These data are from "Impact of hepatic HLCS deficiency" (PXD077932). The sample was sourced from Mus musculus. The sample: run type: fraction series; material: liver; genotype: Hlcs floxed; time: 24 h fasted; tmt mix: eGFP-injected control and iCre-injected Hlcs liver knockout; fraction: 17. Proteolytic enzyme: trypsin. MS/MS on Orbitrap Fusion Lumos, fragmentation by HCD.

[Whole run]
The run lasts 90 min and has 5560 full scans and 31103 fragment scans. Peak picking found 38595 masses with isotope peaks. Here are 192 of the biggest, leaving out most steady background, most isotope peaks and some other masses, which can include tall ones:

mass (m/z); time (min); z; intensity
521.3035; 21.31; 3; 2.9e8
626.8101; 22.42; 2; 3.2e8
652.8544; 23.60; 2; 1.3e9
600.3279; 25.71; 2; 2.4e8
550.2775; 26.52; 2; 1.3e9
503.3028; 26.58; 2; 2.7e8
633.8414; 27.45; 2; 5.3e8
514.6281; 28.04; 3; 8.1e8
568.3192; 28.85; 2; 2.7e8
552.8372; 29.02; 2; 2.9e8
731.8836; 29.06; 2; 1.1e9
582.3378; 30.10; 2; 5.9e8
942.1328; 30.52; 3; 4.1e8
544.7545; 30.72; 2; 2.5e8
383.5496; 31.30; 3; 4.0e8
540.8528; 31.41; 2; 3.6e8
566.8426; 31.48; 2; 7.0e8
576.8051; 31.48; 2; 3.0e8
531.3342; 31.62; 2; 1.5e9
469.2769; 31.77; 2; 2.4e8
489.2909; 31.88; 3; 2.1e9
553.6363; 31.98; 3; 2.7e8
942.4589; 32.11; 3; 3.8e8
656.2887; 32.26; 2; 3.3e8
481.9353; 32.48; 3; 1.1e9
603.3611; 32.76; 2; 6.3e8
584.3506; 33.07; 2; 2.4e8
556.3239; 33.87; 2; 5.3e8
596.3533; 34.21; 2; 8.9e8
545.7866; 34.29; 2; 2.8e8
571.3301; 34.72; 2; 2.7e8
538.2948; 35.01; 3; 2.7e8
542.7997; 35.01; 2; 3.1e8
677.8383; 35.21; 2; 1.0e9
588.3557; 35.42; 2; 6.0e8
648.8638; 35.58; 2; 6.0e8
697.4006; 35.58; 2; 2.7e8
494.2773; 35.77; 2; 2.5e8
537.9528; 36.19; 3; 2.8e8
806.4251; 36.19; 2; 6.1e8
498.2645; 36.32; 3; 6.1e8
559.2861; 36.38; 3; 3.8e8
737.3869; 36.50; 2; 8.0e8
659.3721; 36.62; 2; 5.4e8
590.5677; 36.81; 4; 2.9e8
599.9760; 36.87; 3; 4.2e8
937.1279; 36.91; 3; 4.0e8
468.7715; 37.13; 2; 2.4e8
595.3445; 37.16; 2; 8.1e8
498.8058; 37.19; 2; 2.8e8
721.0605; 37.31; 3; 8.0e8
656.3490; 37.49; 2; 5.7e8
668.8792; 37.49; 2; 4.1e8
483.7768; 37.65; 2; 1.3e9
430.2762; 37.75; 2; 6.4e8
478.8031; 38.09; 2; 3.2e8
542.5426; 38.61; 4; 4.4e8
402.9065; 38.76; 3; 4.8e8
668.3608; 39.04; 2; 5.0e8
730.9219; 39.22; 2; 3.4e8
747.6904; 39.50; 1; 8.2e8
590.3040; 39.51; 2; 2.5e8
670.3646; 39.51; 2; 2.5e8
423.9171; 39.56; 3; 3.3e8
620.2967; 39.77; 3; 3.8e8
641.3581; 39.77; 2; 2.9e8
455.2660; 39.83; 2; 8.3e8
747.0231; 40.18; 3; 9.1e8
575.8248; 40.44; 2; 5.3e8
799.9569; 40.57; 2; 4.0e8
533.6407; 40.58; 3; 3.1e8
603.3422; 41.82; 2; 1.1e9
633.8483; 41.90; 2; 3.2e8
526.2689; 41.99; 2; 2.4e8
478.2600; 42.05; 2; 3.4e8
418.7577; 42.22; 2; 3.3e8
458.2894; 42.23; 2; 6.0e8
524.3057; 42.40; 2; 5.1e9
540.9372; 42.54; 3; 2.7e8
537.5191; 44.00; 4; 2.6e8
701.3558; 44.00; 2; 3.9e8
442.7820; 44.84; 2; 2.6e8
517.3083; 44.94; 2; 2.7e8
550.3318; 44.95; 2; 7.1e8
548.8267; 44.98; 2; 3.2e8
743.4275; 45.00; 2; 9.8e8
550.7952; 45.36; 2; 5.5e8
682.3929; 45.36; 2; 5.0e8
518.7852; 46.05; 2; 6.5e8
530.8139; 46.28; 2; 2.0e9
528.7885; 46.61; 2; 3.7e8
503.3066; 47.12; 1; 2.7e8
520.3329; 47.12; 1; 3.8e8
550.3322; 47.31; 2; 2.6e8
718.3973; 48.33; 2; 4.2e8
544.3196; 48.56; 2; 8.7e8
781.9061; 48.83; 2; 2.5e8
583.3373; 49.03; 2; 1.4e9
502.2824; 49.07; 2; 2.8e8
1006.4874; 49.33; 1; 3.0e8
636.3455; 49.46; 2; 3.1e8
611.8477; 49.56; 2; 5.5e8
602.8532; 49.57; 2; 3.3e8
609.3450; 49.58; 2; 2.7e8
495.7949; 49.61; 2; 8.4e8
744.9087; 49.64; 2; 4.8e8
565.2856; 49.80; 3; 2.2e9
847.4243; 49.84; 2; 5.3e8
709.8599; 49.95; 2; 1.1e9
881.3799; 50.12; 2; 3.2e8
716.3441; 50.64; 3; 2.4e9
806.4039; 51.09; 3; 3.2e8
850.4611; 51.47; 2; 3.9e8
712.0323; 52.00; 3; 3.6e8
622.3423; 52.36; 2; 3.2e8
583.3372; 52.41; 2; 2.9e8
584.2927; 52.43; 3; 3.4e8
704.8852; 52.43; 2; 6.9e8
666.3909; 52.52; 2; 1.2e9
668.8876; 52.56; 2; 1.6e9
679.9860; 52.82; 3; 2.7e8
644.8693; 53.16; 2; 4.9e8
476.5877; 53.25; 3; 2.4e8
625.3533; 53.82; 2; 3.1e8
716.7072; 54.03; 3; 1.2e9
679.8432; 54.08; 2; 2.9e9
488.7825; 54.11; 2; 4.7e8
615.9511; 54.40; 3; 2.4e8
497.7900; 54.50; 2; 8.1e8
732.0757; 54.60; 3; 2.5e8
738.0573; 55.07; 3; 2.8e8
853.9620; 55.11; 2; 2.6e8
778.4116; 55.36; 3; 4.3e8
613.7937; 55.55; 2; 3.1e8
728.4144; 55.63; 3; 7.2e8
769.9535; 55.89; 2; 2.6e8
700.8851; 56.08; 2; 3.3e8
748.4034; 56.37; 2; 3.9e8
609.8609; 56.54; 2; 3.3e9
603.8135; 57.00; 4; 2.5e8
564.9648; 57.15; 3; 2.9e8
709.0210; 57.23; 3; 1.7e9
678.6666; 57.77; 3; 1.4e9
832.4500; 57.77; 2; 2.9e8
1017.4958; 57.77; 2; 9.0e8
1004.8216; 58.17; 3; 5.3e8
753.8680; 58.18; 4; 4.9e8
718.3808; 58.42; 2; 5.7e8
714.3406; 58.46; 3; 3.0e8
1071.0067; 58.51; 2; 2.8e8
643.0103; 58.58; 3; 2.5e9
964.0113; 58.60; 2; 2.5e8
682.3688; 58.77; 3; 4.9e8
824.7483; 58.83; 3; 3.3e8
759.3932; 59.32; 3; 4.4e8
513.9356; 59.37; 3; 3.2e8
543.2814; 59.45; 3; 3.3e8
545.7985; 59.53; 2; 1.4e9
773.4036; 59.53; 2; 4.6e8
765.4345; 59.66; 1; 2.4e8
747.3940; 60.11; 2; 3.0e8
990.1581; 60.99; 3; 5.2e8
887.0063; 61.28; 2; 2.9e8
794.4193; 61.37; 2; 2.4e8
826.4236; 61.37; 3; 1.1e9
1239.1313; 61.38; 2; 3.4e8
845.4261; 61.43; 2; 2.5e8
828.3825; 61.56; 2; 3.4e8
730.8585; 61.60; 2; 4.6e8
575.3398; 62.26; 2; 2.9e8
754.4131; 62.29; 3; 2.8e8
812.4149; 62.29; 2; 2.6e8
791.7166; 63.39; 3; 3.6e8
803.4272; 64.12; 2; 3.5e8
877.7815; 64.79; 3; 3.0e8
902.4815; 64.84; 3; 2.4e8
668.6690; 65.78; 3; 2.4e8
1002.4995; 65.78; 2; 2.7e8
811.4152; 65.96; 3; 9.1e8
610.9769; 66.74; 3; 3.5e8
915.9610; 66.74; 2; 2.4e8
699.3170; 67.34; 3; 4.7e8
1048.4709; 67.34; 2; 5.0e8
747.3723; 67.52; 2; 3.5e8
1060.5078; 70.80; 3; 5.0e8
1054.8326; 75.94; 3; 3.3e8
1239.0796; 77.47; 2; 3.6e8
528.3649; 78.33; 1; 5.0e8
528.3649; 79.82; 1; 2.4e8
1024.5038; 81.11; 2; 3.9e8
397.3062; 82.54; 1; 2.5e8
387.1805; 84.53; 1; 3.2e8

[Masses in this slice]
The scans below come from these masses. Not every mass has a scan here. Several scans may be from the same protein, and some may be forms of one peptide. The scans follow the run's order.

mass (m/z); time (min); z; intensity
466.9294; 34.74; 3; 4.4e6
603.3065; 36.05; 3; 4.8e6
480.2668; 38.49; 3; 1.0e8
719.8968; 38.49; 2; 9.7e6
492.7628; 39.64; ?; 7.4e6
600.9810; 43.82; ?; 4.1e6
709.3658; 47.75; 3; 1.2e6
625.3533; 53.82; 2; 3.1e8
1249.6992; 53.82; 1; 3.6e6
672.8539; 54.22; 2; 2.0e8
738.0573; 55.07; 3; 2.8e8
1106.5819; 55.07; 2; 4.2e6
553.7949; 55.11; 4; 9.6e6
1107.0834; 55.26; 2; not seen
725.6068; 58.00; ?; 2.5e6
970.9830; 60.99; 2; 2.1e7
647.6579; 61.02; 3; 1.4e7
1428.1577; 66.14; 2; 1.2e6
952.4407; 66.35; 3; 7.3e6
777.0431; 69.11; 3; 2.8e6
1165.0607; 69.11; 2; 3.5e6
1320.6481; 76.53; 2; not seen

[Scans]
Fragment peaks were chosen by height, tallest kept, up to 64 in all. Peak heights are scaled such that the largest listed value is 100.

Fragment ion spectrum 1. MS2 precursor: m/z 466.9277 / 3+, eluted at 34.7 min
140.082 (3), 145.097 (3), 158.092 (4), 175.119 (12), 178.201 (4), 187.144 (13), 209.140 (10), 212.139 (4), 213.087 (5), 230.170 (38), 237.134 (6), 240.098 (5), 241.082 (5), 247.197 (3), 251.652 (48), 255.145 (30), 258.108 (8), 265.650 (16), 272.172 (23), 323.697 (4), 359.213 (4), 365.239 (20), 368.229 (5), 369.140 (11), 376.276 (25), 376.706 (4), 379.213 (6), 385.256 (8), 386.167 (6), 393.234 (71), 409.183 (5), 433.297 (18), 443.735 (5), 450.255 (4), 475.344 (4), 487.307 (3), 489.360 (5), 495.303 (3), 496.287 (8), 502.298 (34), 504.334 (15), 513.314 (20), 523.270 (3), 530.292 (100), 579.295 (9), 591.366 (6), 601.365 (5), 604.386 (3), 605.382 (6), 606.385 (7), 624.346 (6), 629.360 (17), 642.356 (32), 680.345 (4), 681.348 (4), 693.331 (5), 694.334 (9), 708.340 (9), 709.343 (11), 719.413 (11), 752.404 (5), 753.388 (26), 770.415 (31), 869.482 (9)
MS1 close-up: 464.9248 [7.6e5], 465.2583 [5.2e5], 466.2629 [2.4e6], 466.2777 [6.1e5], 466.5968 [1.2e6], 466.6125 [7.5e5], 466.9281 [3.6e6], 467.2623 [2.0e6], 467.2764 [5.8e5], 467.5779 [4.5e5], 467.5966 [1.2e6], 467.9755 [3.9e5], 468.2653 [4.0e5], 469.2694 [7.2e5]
Sequences that fit:
* [+229.1629]-YHVQEQLPR	99%
Marked peaks: b2 (530.292), b1 (393.234), tag ion (230.170), a2 (502.298), y5 (642.356), y6 (770.415), y2-NH3 (255.145), y6-NH3 (753.388), y2 (272.172), a1 (365.239), y4 (513.314), b3 (629.360), b2++ (265.650), y1 (175.119), HV-CO internal (209.140), y7 (869.482), y3 (385.256), QE internal (258.108), y4-NH3 (496.287), y5-H2O (624.346), b4++ (379.213), HV internal (237.134), QEQ internal (386.167), a3 (601.365), b5++ (443.735), y6-H2O (752.404), QE-H2O internal (240.098), y3-NH3 (368.229), y6-H2O++ (376.706), y1-NH3 (158.092), y4-H2O (495.303)

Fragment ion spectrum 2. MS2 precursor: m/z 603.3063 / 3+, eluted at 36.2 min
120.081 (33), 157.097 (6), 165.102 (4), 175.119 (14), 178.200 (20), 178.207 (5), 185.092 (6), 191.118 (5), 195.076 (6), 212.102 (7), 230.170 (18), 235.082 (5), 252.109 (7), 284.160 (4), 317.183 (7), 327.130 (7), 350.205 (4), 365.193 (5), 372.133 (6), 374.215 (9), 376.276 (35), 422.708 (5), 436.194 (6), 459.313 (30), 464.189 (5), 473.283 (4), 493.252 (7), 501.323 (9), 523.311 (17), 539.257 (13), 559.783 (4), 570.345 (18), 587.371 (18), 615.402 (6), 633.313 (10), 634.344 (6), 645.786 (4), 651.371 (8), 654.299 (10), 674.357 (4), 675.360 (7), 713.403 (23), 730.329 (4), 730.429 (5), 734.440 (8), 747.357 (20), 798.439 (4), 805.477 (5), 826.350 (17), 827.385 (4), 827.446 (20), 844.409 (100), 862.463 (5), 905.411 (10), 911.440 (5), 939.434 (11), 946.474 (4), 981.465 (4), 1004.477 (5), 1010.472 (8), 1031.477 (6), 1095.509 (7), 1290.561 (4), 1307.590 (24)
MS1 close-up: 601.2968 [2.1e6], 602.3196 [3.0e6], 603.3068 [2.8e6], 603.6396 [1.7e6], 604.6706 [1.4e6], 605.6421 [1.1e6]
Sequences that fit: unidentified

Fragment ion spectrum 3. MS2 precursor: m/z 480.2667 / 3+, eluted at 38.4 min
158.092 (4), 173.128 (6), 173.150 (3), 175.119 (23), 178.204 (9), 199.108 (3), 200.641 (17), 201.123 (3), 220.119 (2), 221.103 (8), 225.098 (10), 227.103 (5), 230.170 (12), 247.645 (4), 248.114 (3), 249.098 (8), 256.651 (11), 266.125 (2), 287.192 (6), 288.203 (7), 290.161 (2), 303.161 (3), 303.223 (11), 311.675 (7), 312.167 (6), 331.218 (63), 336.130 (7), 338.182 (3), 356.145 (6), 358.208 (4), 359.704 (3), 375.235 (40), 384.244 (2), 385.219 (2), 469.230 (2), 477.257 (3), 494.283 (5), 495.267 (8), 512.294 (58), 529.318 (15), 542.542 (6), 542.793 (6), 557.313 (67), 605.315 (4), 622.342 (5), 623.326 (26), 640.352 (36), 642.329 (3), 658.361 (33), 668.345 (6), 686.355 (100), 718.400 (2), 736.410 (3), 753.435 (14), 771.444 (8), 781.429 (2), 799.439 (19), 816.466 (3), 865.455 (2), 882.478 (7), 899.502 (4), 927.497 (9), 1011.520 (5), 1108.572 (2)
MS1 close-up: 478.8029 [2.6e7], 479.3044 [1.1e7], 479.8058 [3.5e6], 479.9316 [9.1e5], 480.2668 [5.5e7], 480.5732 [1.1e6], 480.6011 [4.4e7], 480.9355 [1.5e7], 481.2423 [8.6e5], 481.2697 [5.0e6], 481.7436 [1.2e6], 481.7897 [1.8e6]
Sequences that fit:
* [+229.1629]-TPEELQHSLR	99%
Marked peaks: b4 (686.355), b3 (557.313), b1 (331.218), y4 (512.294), y3 (375.235), y5 (640.352), a4 (658.361), y5-NH3 (623.326), y1 (175.119), b5 (799.439), a3 (529.318), y6 (753.435), tag ion (230.170), a1 (303.223), y4++ (256.651), HS internal (225.098), b6 (927.497), a5 (771.444), y4-NH3 (495.267), y2 (288.203), y5-H2O++ (311.675), y7 (882.478), SL-CO internal (173.128), y5-NH3++ (312.167), PEE internal (356.145), b4-H2O (668.345), y5-H2O (622.342), y8 (1011.520), y4-H2O (494.283), PE internal (227.103), y1-NH3 (158.092), a6 (899.502), y3-NH3 (358.208), y4-H2O++ (247.645), y6-NH3 (736.410), PE-CO internal (199.108), HSL internal (338.182), SL internal (201.123), QH internal (266.125), y9 (1108.572), b5-H2O (781.429), y7-NH3 (865.455), PEEL internal (469.230)

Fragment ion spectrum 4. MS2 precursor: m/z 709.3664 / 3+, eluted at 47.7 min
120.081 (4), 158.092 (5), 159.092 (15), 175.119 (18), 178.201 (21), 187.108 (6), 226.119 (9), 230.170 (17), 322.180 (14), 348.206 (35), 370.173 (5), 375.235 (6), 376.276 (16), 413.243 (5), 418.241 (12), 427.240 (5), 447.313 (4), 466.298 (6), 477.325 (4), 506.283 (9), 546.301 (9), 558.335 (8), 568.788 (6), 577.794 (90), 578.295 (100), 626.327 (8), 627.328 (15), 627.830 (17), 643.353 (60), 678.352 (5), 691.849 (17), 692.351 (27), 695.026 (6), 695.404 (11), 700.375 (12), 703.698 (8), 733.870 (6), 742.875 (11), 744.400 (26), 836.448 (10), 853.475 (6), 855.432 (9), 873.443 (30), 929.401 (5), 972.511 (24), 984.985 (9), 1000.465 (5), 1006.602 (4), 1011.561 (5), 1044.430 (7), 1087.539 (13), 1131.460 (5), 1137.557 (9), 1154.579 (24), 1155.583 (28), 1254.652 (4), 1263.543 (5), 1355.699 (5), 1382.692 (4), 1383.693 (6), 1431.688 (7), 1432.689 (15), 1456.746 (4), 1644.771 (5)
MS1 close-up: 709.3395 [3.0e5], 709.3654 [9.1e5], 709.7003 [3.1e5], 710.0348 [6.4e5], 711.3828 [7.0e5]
Sequences that fit:
* [+229.1629]-PRPDGTWDVETPQGSVR	99%
Marked peaks: b8++ M+1 (578.295), b8++ (577.794), y6 (643.353), b4++ (348.206), y8 (873.443), b8 M+1 (1155.583), b10++ M+1 (692.351), y7 (744.400), y9 (972.511), b8 (1154.579), y1 (175.119), b9++ M+1 (627.830), b10++ (691.849), tag ion (230.170), b9++ (627.328), imm(W) (159.092), y6++ (322.180), y10 (1087.539), y4 (418.241), b4 (695.404), b6-NH3 (836.448), y5 (546.301), y8-H2O (855.432), PQ internal (226.119), b8-NH3 (1137.557), parent-NH3+++ (703.698), y6-NH3 (626.327), y13 (1431.688), b8-H2O++ (568.788), b10 M+1 (1383.693), b2-NH3 (466.298), b6 (853.475), SV internal (187.108), y1-NH3 (158.092), PQGS internal (370.173), b6++ (427.240), b10 (1382.692)

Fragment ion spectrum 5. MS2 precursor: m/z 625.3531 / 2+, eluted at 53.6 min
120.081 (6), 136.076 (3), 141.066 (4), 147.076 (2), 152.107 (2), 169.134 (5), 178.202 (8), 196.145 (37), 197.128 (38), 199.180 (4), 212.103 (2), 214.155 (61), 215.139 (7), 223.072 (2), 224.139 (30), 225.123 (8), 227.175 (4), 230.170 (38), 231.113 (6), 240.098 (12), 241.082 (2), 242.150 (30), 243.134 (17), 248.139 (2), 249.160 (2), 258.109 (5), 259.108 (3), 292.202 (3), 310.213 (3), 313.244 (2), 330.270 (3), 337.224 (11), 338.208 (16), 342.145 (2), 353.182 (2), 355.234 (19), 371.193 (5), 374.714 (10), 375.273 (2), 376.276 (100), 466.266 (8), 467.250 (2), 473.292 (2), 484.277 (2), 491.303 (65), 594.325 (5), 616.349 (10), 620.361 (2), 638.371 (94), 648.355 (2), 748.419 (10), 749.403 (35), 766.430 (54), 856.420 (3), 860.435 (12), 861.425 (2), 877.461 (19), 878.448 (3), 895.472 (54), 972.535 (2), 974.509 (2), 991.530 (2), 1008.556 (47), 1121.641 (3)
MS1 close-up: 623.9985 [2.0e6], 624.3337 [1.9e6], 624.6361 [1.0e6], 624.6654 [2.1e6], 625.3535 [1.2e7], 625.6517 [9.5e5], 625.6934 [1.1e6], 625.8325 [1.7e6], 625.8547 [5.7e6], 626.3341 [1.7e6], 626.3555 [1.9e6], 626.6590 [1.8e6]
Sequences that fit:
* QLLEQFDK[+229.1629]	99%
Marked peaks: y1 (376.276), y3 (638.371), y2 (491.303), a2 (214.155), y5 (895.472), y4 (766.430), y6 (1008.556), tag ion (230.170), y4-NH3 (749.403), b2 (242.150), b2-H2O (224.139), y5-H2O (877.461), b3 (355.234), LE internal (243.134), b3-NH3 (338.208), EQ-H2O internal (240.098), b3-H2O (337.224), y4-H2O++ (374.714), y4-H2O (748.419), parent-H2O++ (616.349), b2-NH3 (225.123), b4-H2O (466.266), LE-CO internal (215.139), imm(F) (120.081), LEQ internal (371.193), EQ internal (258.109), b5-H2O (594.325), LL-CO internal (199.180), LL internal (227.175), y7 (1121.641), y5-NH3 (878.448), b7-H2O (856.420), b4 (484.277), y2-H2O (473.292), y6-NH3 (991.530), LEQ-H2O internal (353.182), y3-H2O (620.361), b4-NH3 (467.250)

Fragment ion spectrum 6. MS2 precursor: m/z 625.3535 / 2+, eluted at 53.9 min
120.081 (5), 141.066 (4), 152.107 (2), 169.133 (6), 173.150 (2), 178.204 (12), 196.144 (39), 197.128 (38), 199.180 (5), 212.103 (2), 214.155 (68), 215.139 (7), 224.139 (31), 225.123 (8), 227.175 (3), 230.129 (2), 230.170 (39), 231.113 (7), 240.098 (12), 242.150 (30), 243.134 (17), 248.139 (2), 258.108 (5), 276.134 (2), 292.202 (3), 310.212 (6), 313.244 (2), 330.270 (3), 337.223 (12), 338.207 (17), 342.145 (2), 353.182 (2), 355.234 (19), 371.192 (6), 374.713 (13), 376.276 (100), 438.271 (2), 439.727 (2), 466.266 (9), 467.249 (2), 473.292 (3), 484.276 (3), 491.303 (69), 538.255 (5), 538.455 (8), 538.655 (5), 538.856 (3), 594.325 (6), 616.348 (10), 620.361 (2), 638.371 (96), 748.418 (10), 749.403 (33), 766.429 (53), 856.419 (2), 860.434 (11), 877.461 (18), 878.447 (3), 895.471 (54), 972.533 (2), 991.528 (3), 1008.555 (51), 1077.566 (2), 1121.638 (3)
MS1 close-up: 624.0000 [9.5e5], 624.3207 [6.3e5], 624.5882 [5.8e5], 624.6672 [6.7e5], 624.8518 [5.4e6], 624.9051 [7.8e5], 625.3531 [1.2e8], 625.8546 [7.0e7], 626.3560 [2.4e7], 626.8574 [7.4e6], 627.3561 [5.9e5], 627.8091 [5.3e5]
Same precursor as scan 5 and at about the same time. Recurring here: that scan's b4, y1, y2, y3, y4, y5, y6 and y7.
Sequences that fit:
* QLLEQFDK[+229.1629]	99%
Marked peaks: y1 (376.276), y3 (638.371), y2 (491.303), a2 (214.155), y5 (895.471), y4 (766.429), y6 (1008.555), tag ion (230.170), y4-NH3 (749.403), b2-H2O (224.139), b2 (242.150), b3 (355.234), y5-H2O (877.461), LE internal (243.134), b3-NH3 (338.207), y4-H2O++ (374.713), b3-H2O (337.223), EQ-H2O internal (240.098), y4-H2O (748.418), parent-H2O++ (616.348), b4-H2O (466.266), b2-NH3 (225.123), LE-CO internal (215.139), LEQ internal (371.192), b5-H2O (594.325), imm(F) (120.081), LL-CO internal (199.180), EQ internal (258.108), LL internal (227.175), y6-NH3 (991.528), y2-H2O (473.292), y7 (1121.638), y5-NH3 (878.447), b4 (484.276), b4-NH3 (467.249), b7-H2O (856.419), QF-CO internal (248.139), LEQ-H2O internal (353.182), y3-H2O (620.361), y5-NH3++ (439.727), QF internal (276.134)

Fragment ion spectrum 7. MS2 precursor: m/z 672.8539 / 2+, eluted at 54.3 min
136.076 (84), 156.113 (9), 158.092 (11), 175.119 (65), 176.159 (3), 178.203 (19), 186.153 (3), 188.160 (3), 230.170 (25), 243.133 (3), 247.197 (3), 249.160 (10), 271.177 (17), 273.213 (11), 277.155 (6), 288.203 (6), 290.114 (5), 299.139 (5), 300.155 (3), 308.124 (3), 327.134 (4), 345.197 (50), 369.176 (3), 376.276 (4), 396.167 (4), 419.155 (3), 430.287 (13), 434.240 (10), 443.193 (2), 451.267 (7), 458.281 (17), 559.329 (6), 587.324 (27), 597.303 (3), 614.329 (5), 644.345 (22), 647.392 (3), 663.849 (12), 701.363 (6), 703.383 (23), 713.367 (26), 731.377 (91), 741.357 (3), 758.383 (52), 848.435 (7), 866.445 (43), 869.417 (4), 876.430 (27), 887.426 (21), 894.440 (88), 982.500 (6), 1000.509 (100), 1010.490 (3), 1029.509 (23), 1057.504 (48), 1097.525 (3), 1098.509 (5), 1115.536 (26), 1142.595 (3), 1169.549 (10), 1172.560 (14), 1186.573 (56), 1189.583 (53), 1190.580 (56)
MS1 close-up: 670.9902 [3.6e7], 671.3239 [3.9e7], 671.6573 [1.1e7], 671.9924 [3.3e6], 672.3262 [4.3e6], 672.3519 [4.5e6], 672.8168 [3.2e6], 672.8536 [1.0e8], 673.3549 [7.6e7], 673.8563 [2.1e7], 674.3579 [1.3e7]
Sequences that fit:
* [+229.1629]-DLEGSYYLR	99%
Marked peaks: y8 (1000.509), b5 (731.377), b6 (894.440), imm(Y) (136.076), y1 (175.119), y6 (758.383), b1 (345.197), b7 (1057.504), a6 (866.445), b3 (587.324), b6-H2O (876.430), b5-H2O (713.367), tag ion (230.170), a7 (1029.509), a5 (703.383), b4 (644.345), y7 (887.426), y2-NH3 (271.177), b2 (458.281), a2 (430.287), parent-H2O++ (663.849), y1-NH3 (158.092), YL-CO internal (249.160), y3-NH3 (434.240), y3 (451.267), a3 (559.329), y5 (701.363), y2 (288.203), y8-H2O (982.500), YL internal (277.155), y4 (614.329), GSY-H2O internal (290.114), YY-CO internal (299.139), y7-H2O (869.417), YY internal (327.134), LEG internal (300.155), y4-NH3 (597.303), y6-NH3 (741.357), LE internal (243.133), GSY internal (308.124)

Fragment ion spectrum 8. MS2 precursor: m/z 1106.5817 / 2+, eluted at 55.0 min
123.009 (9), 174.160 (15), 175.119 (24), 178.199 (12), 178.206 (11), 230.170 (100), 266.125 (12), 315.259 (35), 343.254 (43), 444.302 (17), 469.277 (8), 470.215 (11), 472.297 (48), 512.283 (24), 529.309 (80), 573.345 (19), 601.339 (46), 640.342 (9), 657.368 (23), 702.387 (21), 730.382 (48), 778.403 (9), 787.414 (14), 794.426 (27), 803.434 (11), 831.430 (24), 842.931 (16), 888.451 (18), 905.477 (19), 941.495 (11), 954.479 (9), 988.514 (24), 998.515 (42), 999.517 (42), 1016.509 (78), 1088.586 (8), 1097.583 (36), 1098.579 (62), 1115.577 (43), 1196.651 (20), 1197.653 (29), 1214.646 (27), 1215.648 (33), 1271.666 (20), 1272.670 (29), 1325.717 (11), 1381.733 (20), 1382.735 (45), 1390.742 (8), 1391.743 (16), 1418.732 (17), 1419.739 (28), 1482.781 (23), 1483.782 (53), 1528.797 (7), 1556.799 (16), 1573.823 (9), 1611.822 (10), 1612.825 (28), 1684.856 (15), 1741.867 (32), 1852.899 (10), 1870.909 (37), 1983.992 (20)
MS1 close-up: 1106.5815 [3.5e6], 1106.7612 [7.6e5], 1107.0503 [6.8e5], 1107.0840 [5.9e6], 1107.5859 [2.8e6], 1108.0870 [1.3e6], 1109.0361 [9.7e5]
Sequences that fit:
* [+229.1629]-LEEETGQVVGFHQPGSIR	99%
Marked peaks: tag ion (230.170), y5 (529.309), b7 (1016.509), b2 (472.297), b4 (730.382), b3 (601.339), b8 (1115.577), b1 (343.254), y9 M+1 (999.517), y9 (998.515), y10 (1097.583), a1 (315.259), b9 M+1 (1215.648), y11 M+1 (1197.653), b10 M+1 (1272.670), b11 M+1 (1419.739), b9 (1214.646), y7 (794.426), b5 (831.430), y5-NH3 (512.283), a7 (988.514), y1 (175.119), y6 (657.368), y14 (1482.781), a4 (702.387), b10 (1271.666), y11 (1196.651), y13 (1381.733), a3 (573.345), b6 (888.451), a2 (444.302), b11 (1418.732), HQ internal (266.125), GFHQ internal (470.215), y8 (941.495), a5 (803.434), y15 (1611.822), b16-NH3++ (954.479), y6-NH3 (640.342), b12++ (778.403), a11 (1390.742)

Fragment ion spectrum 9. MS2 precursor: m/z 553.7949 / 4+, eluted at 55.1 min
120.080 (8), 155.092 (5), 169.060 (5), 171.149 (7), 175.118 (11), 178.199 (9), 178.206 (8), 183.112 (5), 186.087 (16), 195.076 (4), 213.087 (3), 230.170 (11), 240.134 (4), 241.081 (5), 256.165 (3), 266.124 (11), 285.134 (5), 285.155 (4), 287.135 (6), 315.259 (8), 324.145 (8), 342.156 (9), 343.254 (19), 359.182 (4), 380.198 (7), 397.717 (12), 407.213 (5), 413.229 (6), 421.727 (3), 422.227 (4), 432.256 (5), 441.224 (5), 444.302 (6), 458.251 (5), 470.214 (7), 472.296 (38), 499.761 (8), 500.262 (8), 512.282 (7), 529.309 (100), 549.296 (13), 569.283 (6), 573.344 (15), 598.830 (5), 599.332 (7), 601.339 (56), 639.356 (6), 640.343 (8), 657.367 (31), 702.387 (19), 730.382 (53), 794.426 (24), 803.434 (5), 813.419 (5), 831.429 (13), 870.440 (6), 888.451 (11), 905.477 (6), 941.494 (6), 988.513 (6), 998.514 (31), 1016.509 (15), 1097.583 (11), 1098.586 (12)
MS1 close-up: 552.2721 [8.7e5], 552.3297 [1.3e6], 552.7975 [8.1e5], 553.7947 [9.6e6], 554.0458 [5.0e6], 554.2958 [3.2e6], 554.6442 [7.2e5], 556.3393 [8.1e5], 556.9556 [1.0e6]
The same neutral mass as scan 8, at another charge and at about the same time. The peaks in common include that scan's b7, y1, y5, y6, y7, y8, y9 and y10.
Sequences that fit:
* [+229.1629]-LEEETGQVVGFHQPGSIR	99%
Marked peaks: y5 (529.309), b3 (601.339), b4 (730.382), b2 (472.296), y6 (657.367), y9 (998.514), y7 (794.426), b1 (343.254), a4 (702.387), GQ internal (186.087), a3 (573.344), b7 (1016.509), b5 (831.429), y10++ (549.296), y10 M+1 (1098.586), y7++ (397.717), b6 (888.451), HQ internal (266.124), y1 (175.118), tag ion (230.170), y10 (1097.583), GFH internal (342.156), y9++ M+1 (500.262), y9++ (499.761), y6-NH3 (640.343), imm(F) (120.080), a1 (315.259), y5-NH3 (512.282), y11++ M+1 (599.332), GFHQ internal (470.214), a2 (444.302), TGQ internal (287.135), y6-H2O (639.356), a7 (988.513), b6-H2O (870.440), y8 (941.494), a5 (803.434), y4 (432.256), y11++ (598.830), FH internal (285.134), VGFH internal (441.224), b5-H2O (813.419), GQV internal (285.155), VVG internal (256.165)

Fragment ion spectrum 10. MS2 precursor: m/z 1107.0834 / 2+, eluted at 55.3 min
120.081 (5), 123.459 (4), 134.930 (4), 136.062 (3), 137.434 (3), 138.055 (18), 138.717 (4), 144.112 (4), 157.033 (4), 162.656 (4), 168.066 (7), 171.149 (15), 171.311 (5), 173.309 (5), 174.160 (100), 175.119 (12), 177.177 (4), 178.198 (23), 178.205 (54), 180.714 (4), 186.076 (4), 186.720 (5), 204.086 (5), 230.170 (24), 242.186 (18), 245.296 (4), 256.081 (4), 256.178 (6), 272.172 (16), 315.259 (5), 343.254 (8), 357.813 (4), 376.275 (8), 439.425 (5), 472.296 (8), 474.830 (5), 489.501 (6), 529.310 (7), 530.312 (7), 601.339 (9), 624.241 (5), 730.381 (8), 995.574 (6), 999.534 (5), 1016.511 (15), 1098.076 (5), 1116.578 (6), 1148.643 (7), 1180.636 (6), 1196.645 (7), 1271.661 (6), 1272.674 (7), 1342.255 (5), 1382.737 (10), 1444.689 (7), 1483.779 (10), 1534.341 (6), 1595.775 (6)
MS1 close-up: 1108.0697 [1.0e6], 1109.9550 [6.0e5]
Sequences that fit:
* [+229.1629]-LEEETGQVVGFHQPGSIR as its M+1 isotope	90%
Marked peaks: tag ion (230.170), b7 (1016.511), y1 (175.119), b3 (601.339), b4 (730.381), b1 (343.254), b2 (472.296), y5 M+1 (530.312), y11 (1196.645), b10 M+1 (1272.674), y5 (529.310), b10 (1271.661), parent-NH3++ (1098.076), a1 (315.259), imm(F) (120.081)

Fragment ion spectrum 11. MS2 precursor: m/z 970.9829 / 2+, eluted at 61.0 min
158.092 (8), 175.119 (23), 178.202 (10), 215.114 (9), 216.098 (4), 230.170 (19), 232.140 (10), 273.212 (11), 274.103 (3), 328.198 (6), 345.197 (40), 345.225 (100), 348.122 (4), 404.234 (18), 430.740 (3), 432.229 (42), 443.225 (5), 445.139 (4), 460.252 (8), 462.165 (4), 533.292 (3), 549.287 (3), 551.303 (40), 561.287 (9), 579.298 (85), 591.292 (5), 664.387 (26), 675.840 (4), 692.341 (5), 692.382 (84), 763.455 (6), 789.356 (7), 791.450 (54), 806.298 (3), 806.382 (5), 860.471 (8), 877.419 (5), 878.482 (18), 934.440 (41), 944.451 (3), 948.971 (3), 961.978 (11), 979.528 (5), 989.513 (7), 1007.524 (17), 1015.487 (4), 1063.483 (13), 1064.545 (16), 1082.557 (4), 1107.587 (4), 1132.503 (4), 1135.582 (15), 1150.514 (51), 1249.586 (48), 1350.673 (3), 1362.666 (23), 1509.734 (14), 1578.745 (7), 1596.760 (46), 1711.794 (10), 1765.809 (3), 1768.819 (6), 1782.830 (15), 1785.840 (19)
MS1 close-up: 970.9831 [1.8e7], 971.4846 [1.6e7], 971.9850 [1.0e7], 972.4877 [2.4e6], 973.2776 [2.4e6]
Sequences that fit:
* [+229.1629]-DSFIVSEGANTMDIGR	99%
Marked peaks: y3 (345.225), b3 (579.298), b4 (692.382), b5 (791.450), y11 (1150.514), y12 (1249.586), b2 (432.229), y9 (934.440), a3 (551.303), b1 (345.197), a4 (664.387), y13 (1362.666), y1 (175.119), tag ion (230.170), b6 (878.482), a2 (404.234), b7 (1007.524), b8 (1064.545), b9 (1135.582), y14 (1509.734), y10 (1063.483), parent-H2O++ (961.978), y2 (232.140), b3-H2O (561.287), y2-NH3 (215.114), y1-NH3 (158.092), b6-H2O (860.471), y4 (460.252), y7-NH3 (789.356), b7-H2O (989.513), a5 (763.455), y3-NH3 (328.198), y7 (806.382), y5 (591.292), y8 (877.419), y4-NH3 (443.225), y6 (692.341), a7 (979.528), NTMD internal (462.165), a9 (1107.587), NT internal (216.098), y11-H2O (1132.503), TMD internal (348.122), SEG internal (274.103), b11 (1350.673)

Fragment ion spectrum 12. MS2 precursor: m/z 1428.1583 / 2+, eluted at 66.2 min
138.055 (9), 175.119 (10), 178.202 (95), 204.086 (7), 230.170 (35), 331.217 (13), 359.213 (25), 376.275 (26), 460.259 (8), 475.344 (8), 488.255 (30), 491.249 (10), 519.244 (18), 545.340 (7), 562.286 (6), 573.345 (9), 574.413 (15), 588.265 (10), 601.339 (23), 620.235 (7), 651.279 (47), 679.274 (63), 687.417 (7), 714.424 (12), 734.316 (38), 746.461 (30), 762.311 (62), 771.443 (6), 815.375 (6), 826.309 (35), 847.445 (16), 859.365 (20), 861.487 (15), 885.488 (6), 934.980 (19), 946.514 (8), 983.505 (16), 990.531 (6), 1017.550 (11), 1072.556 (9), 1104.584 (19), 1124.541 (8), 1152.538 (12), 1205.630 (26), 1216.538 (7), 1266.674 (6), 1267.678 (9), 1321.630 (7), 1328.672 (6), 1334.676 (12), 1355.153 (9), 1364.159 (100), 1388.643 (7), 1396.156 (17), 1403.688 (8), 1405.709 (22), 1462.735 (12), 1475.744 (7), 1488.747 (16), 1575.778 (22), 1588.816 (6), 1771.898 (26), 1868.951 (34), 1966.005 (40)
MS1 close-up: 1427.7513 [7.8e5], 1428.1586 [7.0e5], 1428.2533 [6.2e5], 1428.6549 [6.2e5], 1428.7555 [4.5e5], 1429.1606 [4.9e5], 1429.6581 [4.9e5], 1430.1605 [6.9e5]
Sequences that fit:
* [+229.1629]-EC[+57.0215]C[+57.0215]M[+15.9949]PPPVSM[+15.9949]AETSAVC[+57.0215]AAASVLR	99%
Marked peaks: b3 (679.274), b4-CH4SO (762.311), a3 (651.279), y20-CH4SO (1966.005), b4 (826.309), tag ion (230.170), y19-CH4SO (1868.951), y18-CH4SO (1771.898), y12 (1205.630), b1 (359.213), y16-CH4SO (1575.778), y14 (1405.709), b5-CH4SO (859.365), y11 (1104.584), b2 (519.244), parent-CH4SO++ (1396.156), y8 (847.445), y15-CH4SO (1488.747), a1 (331.217), y13 (1334.676), b8-CH4SO (1152.538), y10 (1017.550), a2 (491.249), y1 (175.119), y9 (946.514), b8 (1216.538), y7 (687.417), y5 (545.340)

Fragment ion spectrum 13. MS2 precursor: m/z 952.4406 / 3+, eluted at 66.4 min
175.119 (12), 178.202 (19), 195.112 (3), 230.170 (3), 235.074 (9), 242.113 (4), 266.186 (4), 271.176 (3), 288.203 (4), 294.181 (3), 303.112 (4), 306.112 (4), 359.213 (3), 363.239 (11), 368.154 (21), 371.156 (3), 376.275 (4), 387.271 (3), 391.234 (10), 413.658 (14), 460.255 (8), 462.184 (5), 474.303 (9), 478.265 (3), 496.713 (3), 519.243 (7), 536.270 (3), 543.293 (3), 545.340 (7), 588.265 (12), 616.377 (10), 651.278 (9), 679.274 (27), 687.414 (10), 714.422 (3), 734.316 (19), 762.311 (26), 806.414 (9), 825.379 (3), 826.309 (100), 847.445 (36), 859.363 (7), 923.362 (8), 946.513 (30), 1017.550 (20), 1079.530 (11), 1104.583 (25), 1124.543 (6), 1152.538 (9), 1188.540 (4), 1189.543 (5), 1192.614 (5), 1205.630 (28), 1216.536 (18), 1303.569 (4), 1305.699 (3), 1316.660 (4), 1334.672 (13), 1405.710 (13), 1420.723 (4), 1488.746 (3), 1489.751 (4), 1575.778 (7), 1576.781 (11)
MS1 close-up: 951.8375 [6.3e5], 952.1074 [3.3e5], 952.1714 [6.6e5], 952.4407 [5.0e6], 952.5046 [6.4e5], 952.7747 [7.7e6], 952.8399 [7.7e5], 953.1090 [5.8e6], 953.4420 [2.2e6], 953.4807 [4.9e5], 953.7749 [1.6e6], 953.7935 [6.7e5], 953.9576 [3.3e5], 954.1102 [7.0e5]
The same neutral mass as scan 12, in a different charge state and at about the same time. The peaks in common include scan 12's y7, y8, y9, y10, y11, y12, y13 and y14.
Sequences that fit:
* [+229.1629]-EC[+57.0215]C[+57.0215]M[+15.9949]PPPVSM[+15.9949]AETSAVC[+57.0215]AAASVLR	99%
Marked peaks: b4 (826.309), y8 (847.445), y9 (946.513), y12 (1205.630), b3 (679.274), b4-CH4SO (762.311), y11 (1104.583), y10 (1017.550), b8 (1216.536), y14 (1405.710), y13 (1334.672), y1 (175.119), y16-CH4SO M+1 (1576.781), y7 (687.414), PPPV internal (391.234), y6 (616.377), y4 (474.303), SM[+15.9949] internal (235.074), b8-CH4SO (1152.538), a3 (651.278), b5 (923.362), y5 (545.340), y16-CH4SO (1575.778), b5-CH4SO (859.363), b2 (519.243), a8 M+1 (1189.543), y15-CH4SO M+1 (1489.751), a8 (1188.540), y2 (288.203), C[+57.0215]AA internal (303.112), b9 (1303.569), SM[+15.9949]A internal (306.112), y13-H2O (1316.660), y15-CH4SO (1488.746), y2-NH3 (271.176), y3 (387.271), b1 (359.213), tag ion (230.170), PPV internal (294.181), PPPVS internal (478.265), PP internal (195.112)

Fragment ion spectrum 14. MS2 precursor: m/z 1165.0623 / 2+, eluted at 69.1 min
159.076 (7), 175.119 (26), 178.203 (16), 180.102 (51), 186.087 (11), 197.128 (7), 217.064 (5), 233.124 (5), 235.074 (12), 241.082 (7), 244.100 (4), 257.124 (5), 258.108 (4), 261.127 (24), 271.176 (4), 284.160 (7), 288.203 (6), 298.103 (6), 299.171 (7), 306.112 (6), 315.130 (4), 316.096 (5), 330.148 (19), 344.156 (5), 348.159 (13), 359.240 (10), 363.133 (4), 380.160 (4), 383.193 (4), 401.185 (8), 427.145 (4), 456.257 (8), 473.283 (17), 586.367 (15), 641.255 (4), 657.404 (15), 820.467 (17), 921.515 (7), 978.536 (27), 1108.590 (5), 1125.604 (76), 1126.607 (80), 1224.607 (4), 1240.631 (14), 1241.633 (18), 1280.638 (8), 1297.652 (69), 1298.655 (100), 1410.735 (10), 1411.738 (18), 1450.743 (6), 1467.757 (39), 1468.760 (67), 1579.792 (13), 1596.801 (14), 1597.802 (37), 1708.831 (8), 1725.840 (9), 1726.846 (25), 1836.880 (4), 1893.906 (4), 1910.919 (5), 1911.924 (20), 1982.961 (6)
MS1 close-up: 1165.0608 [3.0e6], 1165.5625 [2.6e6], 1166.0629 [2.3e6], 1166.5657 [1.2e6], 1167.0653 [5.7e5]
Sequences that fit:
* IM[+15.9949]SAGQEEGIGDFGTYALNALR	99%
Marked peaks: y12 M+1 (1298.655), y10 M+1 (1126.607), y10 (1125.604), y12 (1297.652), y14 M+1 (1468.760), y14 (1467.757), y9 (978.536), y1 (175.119), b2 (261.127), b3-H2O (330.148), y11 M+1 (1241.633), y4 (473.283), y7 (820.467), y5 (586.367), y6 (657.404), y11 (1240.631), y15 (1596.801), b3 (348.159), M[+15.9949]S internal (235.074), GQ internal (186.087), y3 (359.240), y13 (1410.735), y16 (1725.840), b4-H2O (401.185), y16-NH3 (1708.831), y4-NH3 (456.257), b2-CH4SO (197.128), ALN internal (299.171), b3-CH4SO (284.160), y8 (921.515), SA internal (159.076), y14-NH3 (1450.743), M[+15.9949]SA internal (306.112), y2 (288.203), M[+15.9949]S-H2O internal (217.064), SAGQ internal (344.156), AGQ internal (257.124), y18 (1910.919), GQE internal (315.130), M[+15.9949]SAG internal (363.133), QE internal (258.108), y2-NH3 (271.176), y17-NH3 (1836.880), y18-NH3 (1893.906)

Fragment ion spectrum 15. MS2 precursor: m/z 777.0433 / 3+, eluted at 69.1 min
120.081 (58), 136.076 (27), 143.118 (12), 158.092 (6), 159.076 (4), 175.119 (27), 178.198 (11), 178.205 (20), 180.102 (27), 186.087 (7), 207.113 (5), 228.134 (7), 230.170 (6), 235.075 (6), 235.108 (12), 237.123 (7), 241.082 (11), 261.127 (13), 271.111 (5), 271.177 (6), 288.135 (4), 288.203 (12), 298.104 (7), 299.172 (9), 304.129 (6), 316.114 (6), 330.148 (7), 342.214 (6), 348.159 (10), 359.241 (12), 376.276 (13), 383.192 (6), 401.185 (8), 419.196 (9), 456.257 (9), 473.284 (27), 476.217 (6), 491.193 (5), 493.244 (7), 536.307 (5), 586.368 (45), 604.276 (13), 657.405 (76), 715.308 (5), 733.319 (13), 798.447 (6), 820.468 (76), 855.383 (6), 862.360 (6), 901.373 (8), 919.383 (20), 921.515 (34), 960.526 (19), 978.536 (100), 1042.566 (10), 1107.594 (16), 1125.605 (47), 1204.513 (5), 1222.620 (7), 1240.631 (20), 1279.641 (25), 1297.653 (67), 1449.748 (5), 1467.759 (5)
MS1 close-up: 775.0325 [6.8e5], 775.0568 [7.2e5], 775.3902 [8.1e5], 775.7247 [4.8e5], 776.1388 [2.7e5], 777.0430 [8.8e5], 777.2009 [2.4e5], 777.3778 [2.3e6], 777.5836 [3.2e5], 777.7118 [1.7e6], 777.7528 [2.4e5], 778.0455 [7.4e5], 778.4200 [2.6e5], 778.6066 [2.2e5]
The same neutral mass as scan 14, at another charge and at about the same time. Recurring here: scan 14's y6, y7, y8, y9, y10, y11, y12 and y14.
Sequences that fit:
* IM[+15.9949]SAGQEEGIGDFGTYALNALR	99%
Marked peaks: y9 (978.536), y7 (820.468), y6 (657.405), y12 (1297.653), imm(F) (120.081), y10 (1125.605), y5 (586.368), y8 (921.515), y1 (175.119), imm(Y) (136.076), y4 (473.284), y12-H2O (1279.641), b9 (919.383), y11 (1240.631), y9-H2O (960.526), y10-H2O (1107.594), b2 (261.127), b7 (733.319), b6 (604.276), YA internal (235.108), y2 (288.203), y3 (359.241), b3 (348.159), y4-NH3 (456.257), ALN internal (299.172), b4 (419.196), b9-H2O (901.373), b4-H2O (401.185), GQ internal (186.087), EEG-H2O internal (298.104), y11-H2O (1222.620), b3-H2O (330.148), LN internal (228.134), EEG internal (316.114), y1-NH3 (158.092), b5 (476.217), b9-CH4SO (855.383), M[+15.9949]S internal (235.075), y2-NH3 (271.177), b8 (862.360), y3-NH3 (342.214), y14 (1467.759), b7-H2O (715.308), y14-H2O (1449.748), YA-CO internal (207.113), b12 (1204.513), SA internal (159.076)

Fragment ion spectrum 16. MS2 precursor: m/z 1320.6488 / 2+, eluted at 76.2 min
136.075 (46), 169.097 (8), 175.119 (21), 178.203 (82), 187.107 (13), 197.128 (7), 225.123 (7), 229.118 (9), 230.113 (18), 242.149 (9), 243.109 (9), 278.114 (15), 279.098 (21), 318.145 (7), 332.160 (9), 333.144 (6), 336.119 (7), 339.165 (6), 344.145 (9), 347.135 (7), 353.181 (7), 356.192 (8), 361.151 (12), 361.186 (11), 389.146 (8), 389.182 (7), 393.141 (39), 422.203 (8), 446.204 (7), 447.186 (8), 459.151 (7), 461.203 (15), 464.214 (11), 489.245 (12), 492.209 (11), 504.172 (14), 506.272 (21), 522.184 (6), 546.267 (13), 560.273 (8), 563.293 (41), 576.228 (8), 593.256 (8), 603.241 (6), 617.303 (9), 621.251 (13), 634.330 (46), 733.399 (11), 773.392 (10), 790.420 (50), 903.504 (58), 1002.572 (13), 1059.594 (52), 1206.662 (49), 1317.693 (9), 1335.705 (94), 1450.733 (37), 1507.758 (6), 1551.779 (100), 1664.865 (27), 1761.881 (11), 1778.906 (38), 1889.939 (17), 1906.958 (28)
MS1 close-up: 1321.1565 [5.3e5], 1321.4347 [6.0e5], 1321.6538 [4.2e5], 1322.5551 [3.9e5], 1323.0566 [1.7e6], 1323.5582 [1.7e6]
Sequences that fit:
* GGYDVEIQNITDEFGVLGVAGPYAR	99%
Marked peaks: y15 (1551.779), y13 (1335.705), y9 (903.504), y11 (1059.594), y8 (790.420), y12 (1206.662), imm(Y) (136.075), y6 (634.330), y5 (563.293), b4 (393.141), y17 (1778.906), y14 (1450.733), y18 (1906.958), y16 (1664.865), y4 (506.272), YD internal (279.098), y1 (175.119), y18-NH3 (1889.939), b3 (278.114), y10 (1002.572), y5-NH3 (546.267), b6 (621.251), y4-NH3 (489.245), b5 (492.209), y17-NH3 (1761.881), y7 (733.399), a5 (464.214), y8-NH3 (773.392), PYA internal (332.160), DVE internal (344.145), y13-H2O (1317.693), y6-NH3 (617.303), QN internal (243.109), VE internal (229.118), IQ internal (242.149), IQN internal (356.192), a6 (593.256), AGPY internal (389.182), GPY internal (318.145), GYD internal (336.119), b6-H2O (603.241)

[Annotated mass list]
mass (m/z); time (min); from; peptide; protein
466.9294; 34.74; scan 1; [+229.1629]-YHVQEQLPR; Hacl1
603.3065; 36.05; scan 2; no label; -
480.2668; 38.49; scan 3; [+229.1629]-TPEELQHSLR; Hacl1
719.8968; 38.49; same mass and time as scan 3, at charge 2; [+229.1629]-TPEELQHSLR; Hacl1
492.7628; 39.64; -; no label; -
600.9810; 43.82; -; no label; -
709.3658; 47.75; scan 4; [+229.1629]-PRPDGTWDVETPQGSVR; Dmgdh
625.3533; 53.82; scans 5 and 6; QLLEQFDK[+229.1629]; Hacl1
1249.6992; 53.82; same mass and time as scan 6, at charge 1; QLLEQFDK[+229.1629]; Hacl1
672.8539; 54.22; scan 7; [+229.1629]-DLEGSYYLR; Dmgdh
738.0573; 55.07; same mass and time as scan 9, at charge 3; [+229.1629]-LEEETGQVVGFHQPGSIR; Dmgdh
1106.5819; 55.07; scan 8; [+229.1629]-LEEETGQVVGFHQPGSIR; Dmgdh
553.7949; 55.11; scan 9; [+229.1629]-LEEETGQVVGFHQPGSIR; Dmgdh
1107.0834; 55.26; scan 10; [+229.1629]-LEEETGQVVGFHQPGSIR as its M+1 isotope; Dmgdh
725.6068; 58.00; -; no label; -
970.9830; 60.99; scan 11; [+229.1629]-DSFIVSEGANTMDIGR; Hacl1
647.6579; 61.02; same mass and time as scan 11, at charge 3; [+229.1629]-DSFIVSEGANTMDIGR; Hacl1
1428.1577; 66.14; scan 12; [+229.1629]-EC[+57.0215]C[+57.0215]M[+15.9949]PPPVSM[+15.9949]AETSAVC[+57.0215]AAASVLR; Hacl1
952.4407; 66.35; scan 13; [+229.1629]-EC[+57.0215]C[+57.0215]M[+15.9949]PPPVSM[+15.9949]AETSAVC[+57.0215]AAASVLR; Hacl1
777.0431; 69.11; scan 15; IM[+15.9949]SAGQEEGIGDFGTYALNALR; Dmgdh
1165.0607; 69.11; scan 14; IM[+15.9949]SAGQEEGIGDFGTYALNALR; Dmgdh
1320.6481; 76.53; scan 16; GGYDVEIQNITDEFGVLGVAGPYAR; Dmgdh

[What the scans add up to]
- Scans 1, 3, 5, 6, 11, 12 and 13: 5 peptides of 2-hydroxyacyl-CoA lyase 1 (Hacl1, Q9QXE0). These scans cover residues 191-214, 334-341, 385-409 and 537-546 of its 581 residues.
- Scans 4, 7, 8, 9, 10, 14, 15 and 16: 5 peptides of Dimethylglycine dehydrogenase, mitochondrial (Dmgdh, Q9DBT9). These scans cover residues 112-129, 217-233, 286-294, 607-631 and 691-712 of its 869 residues.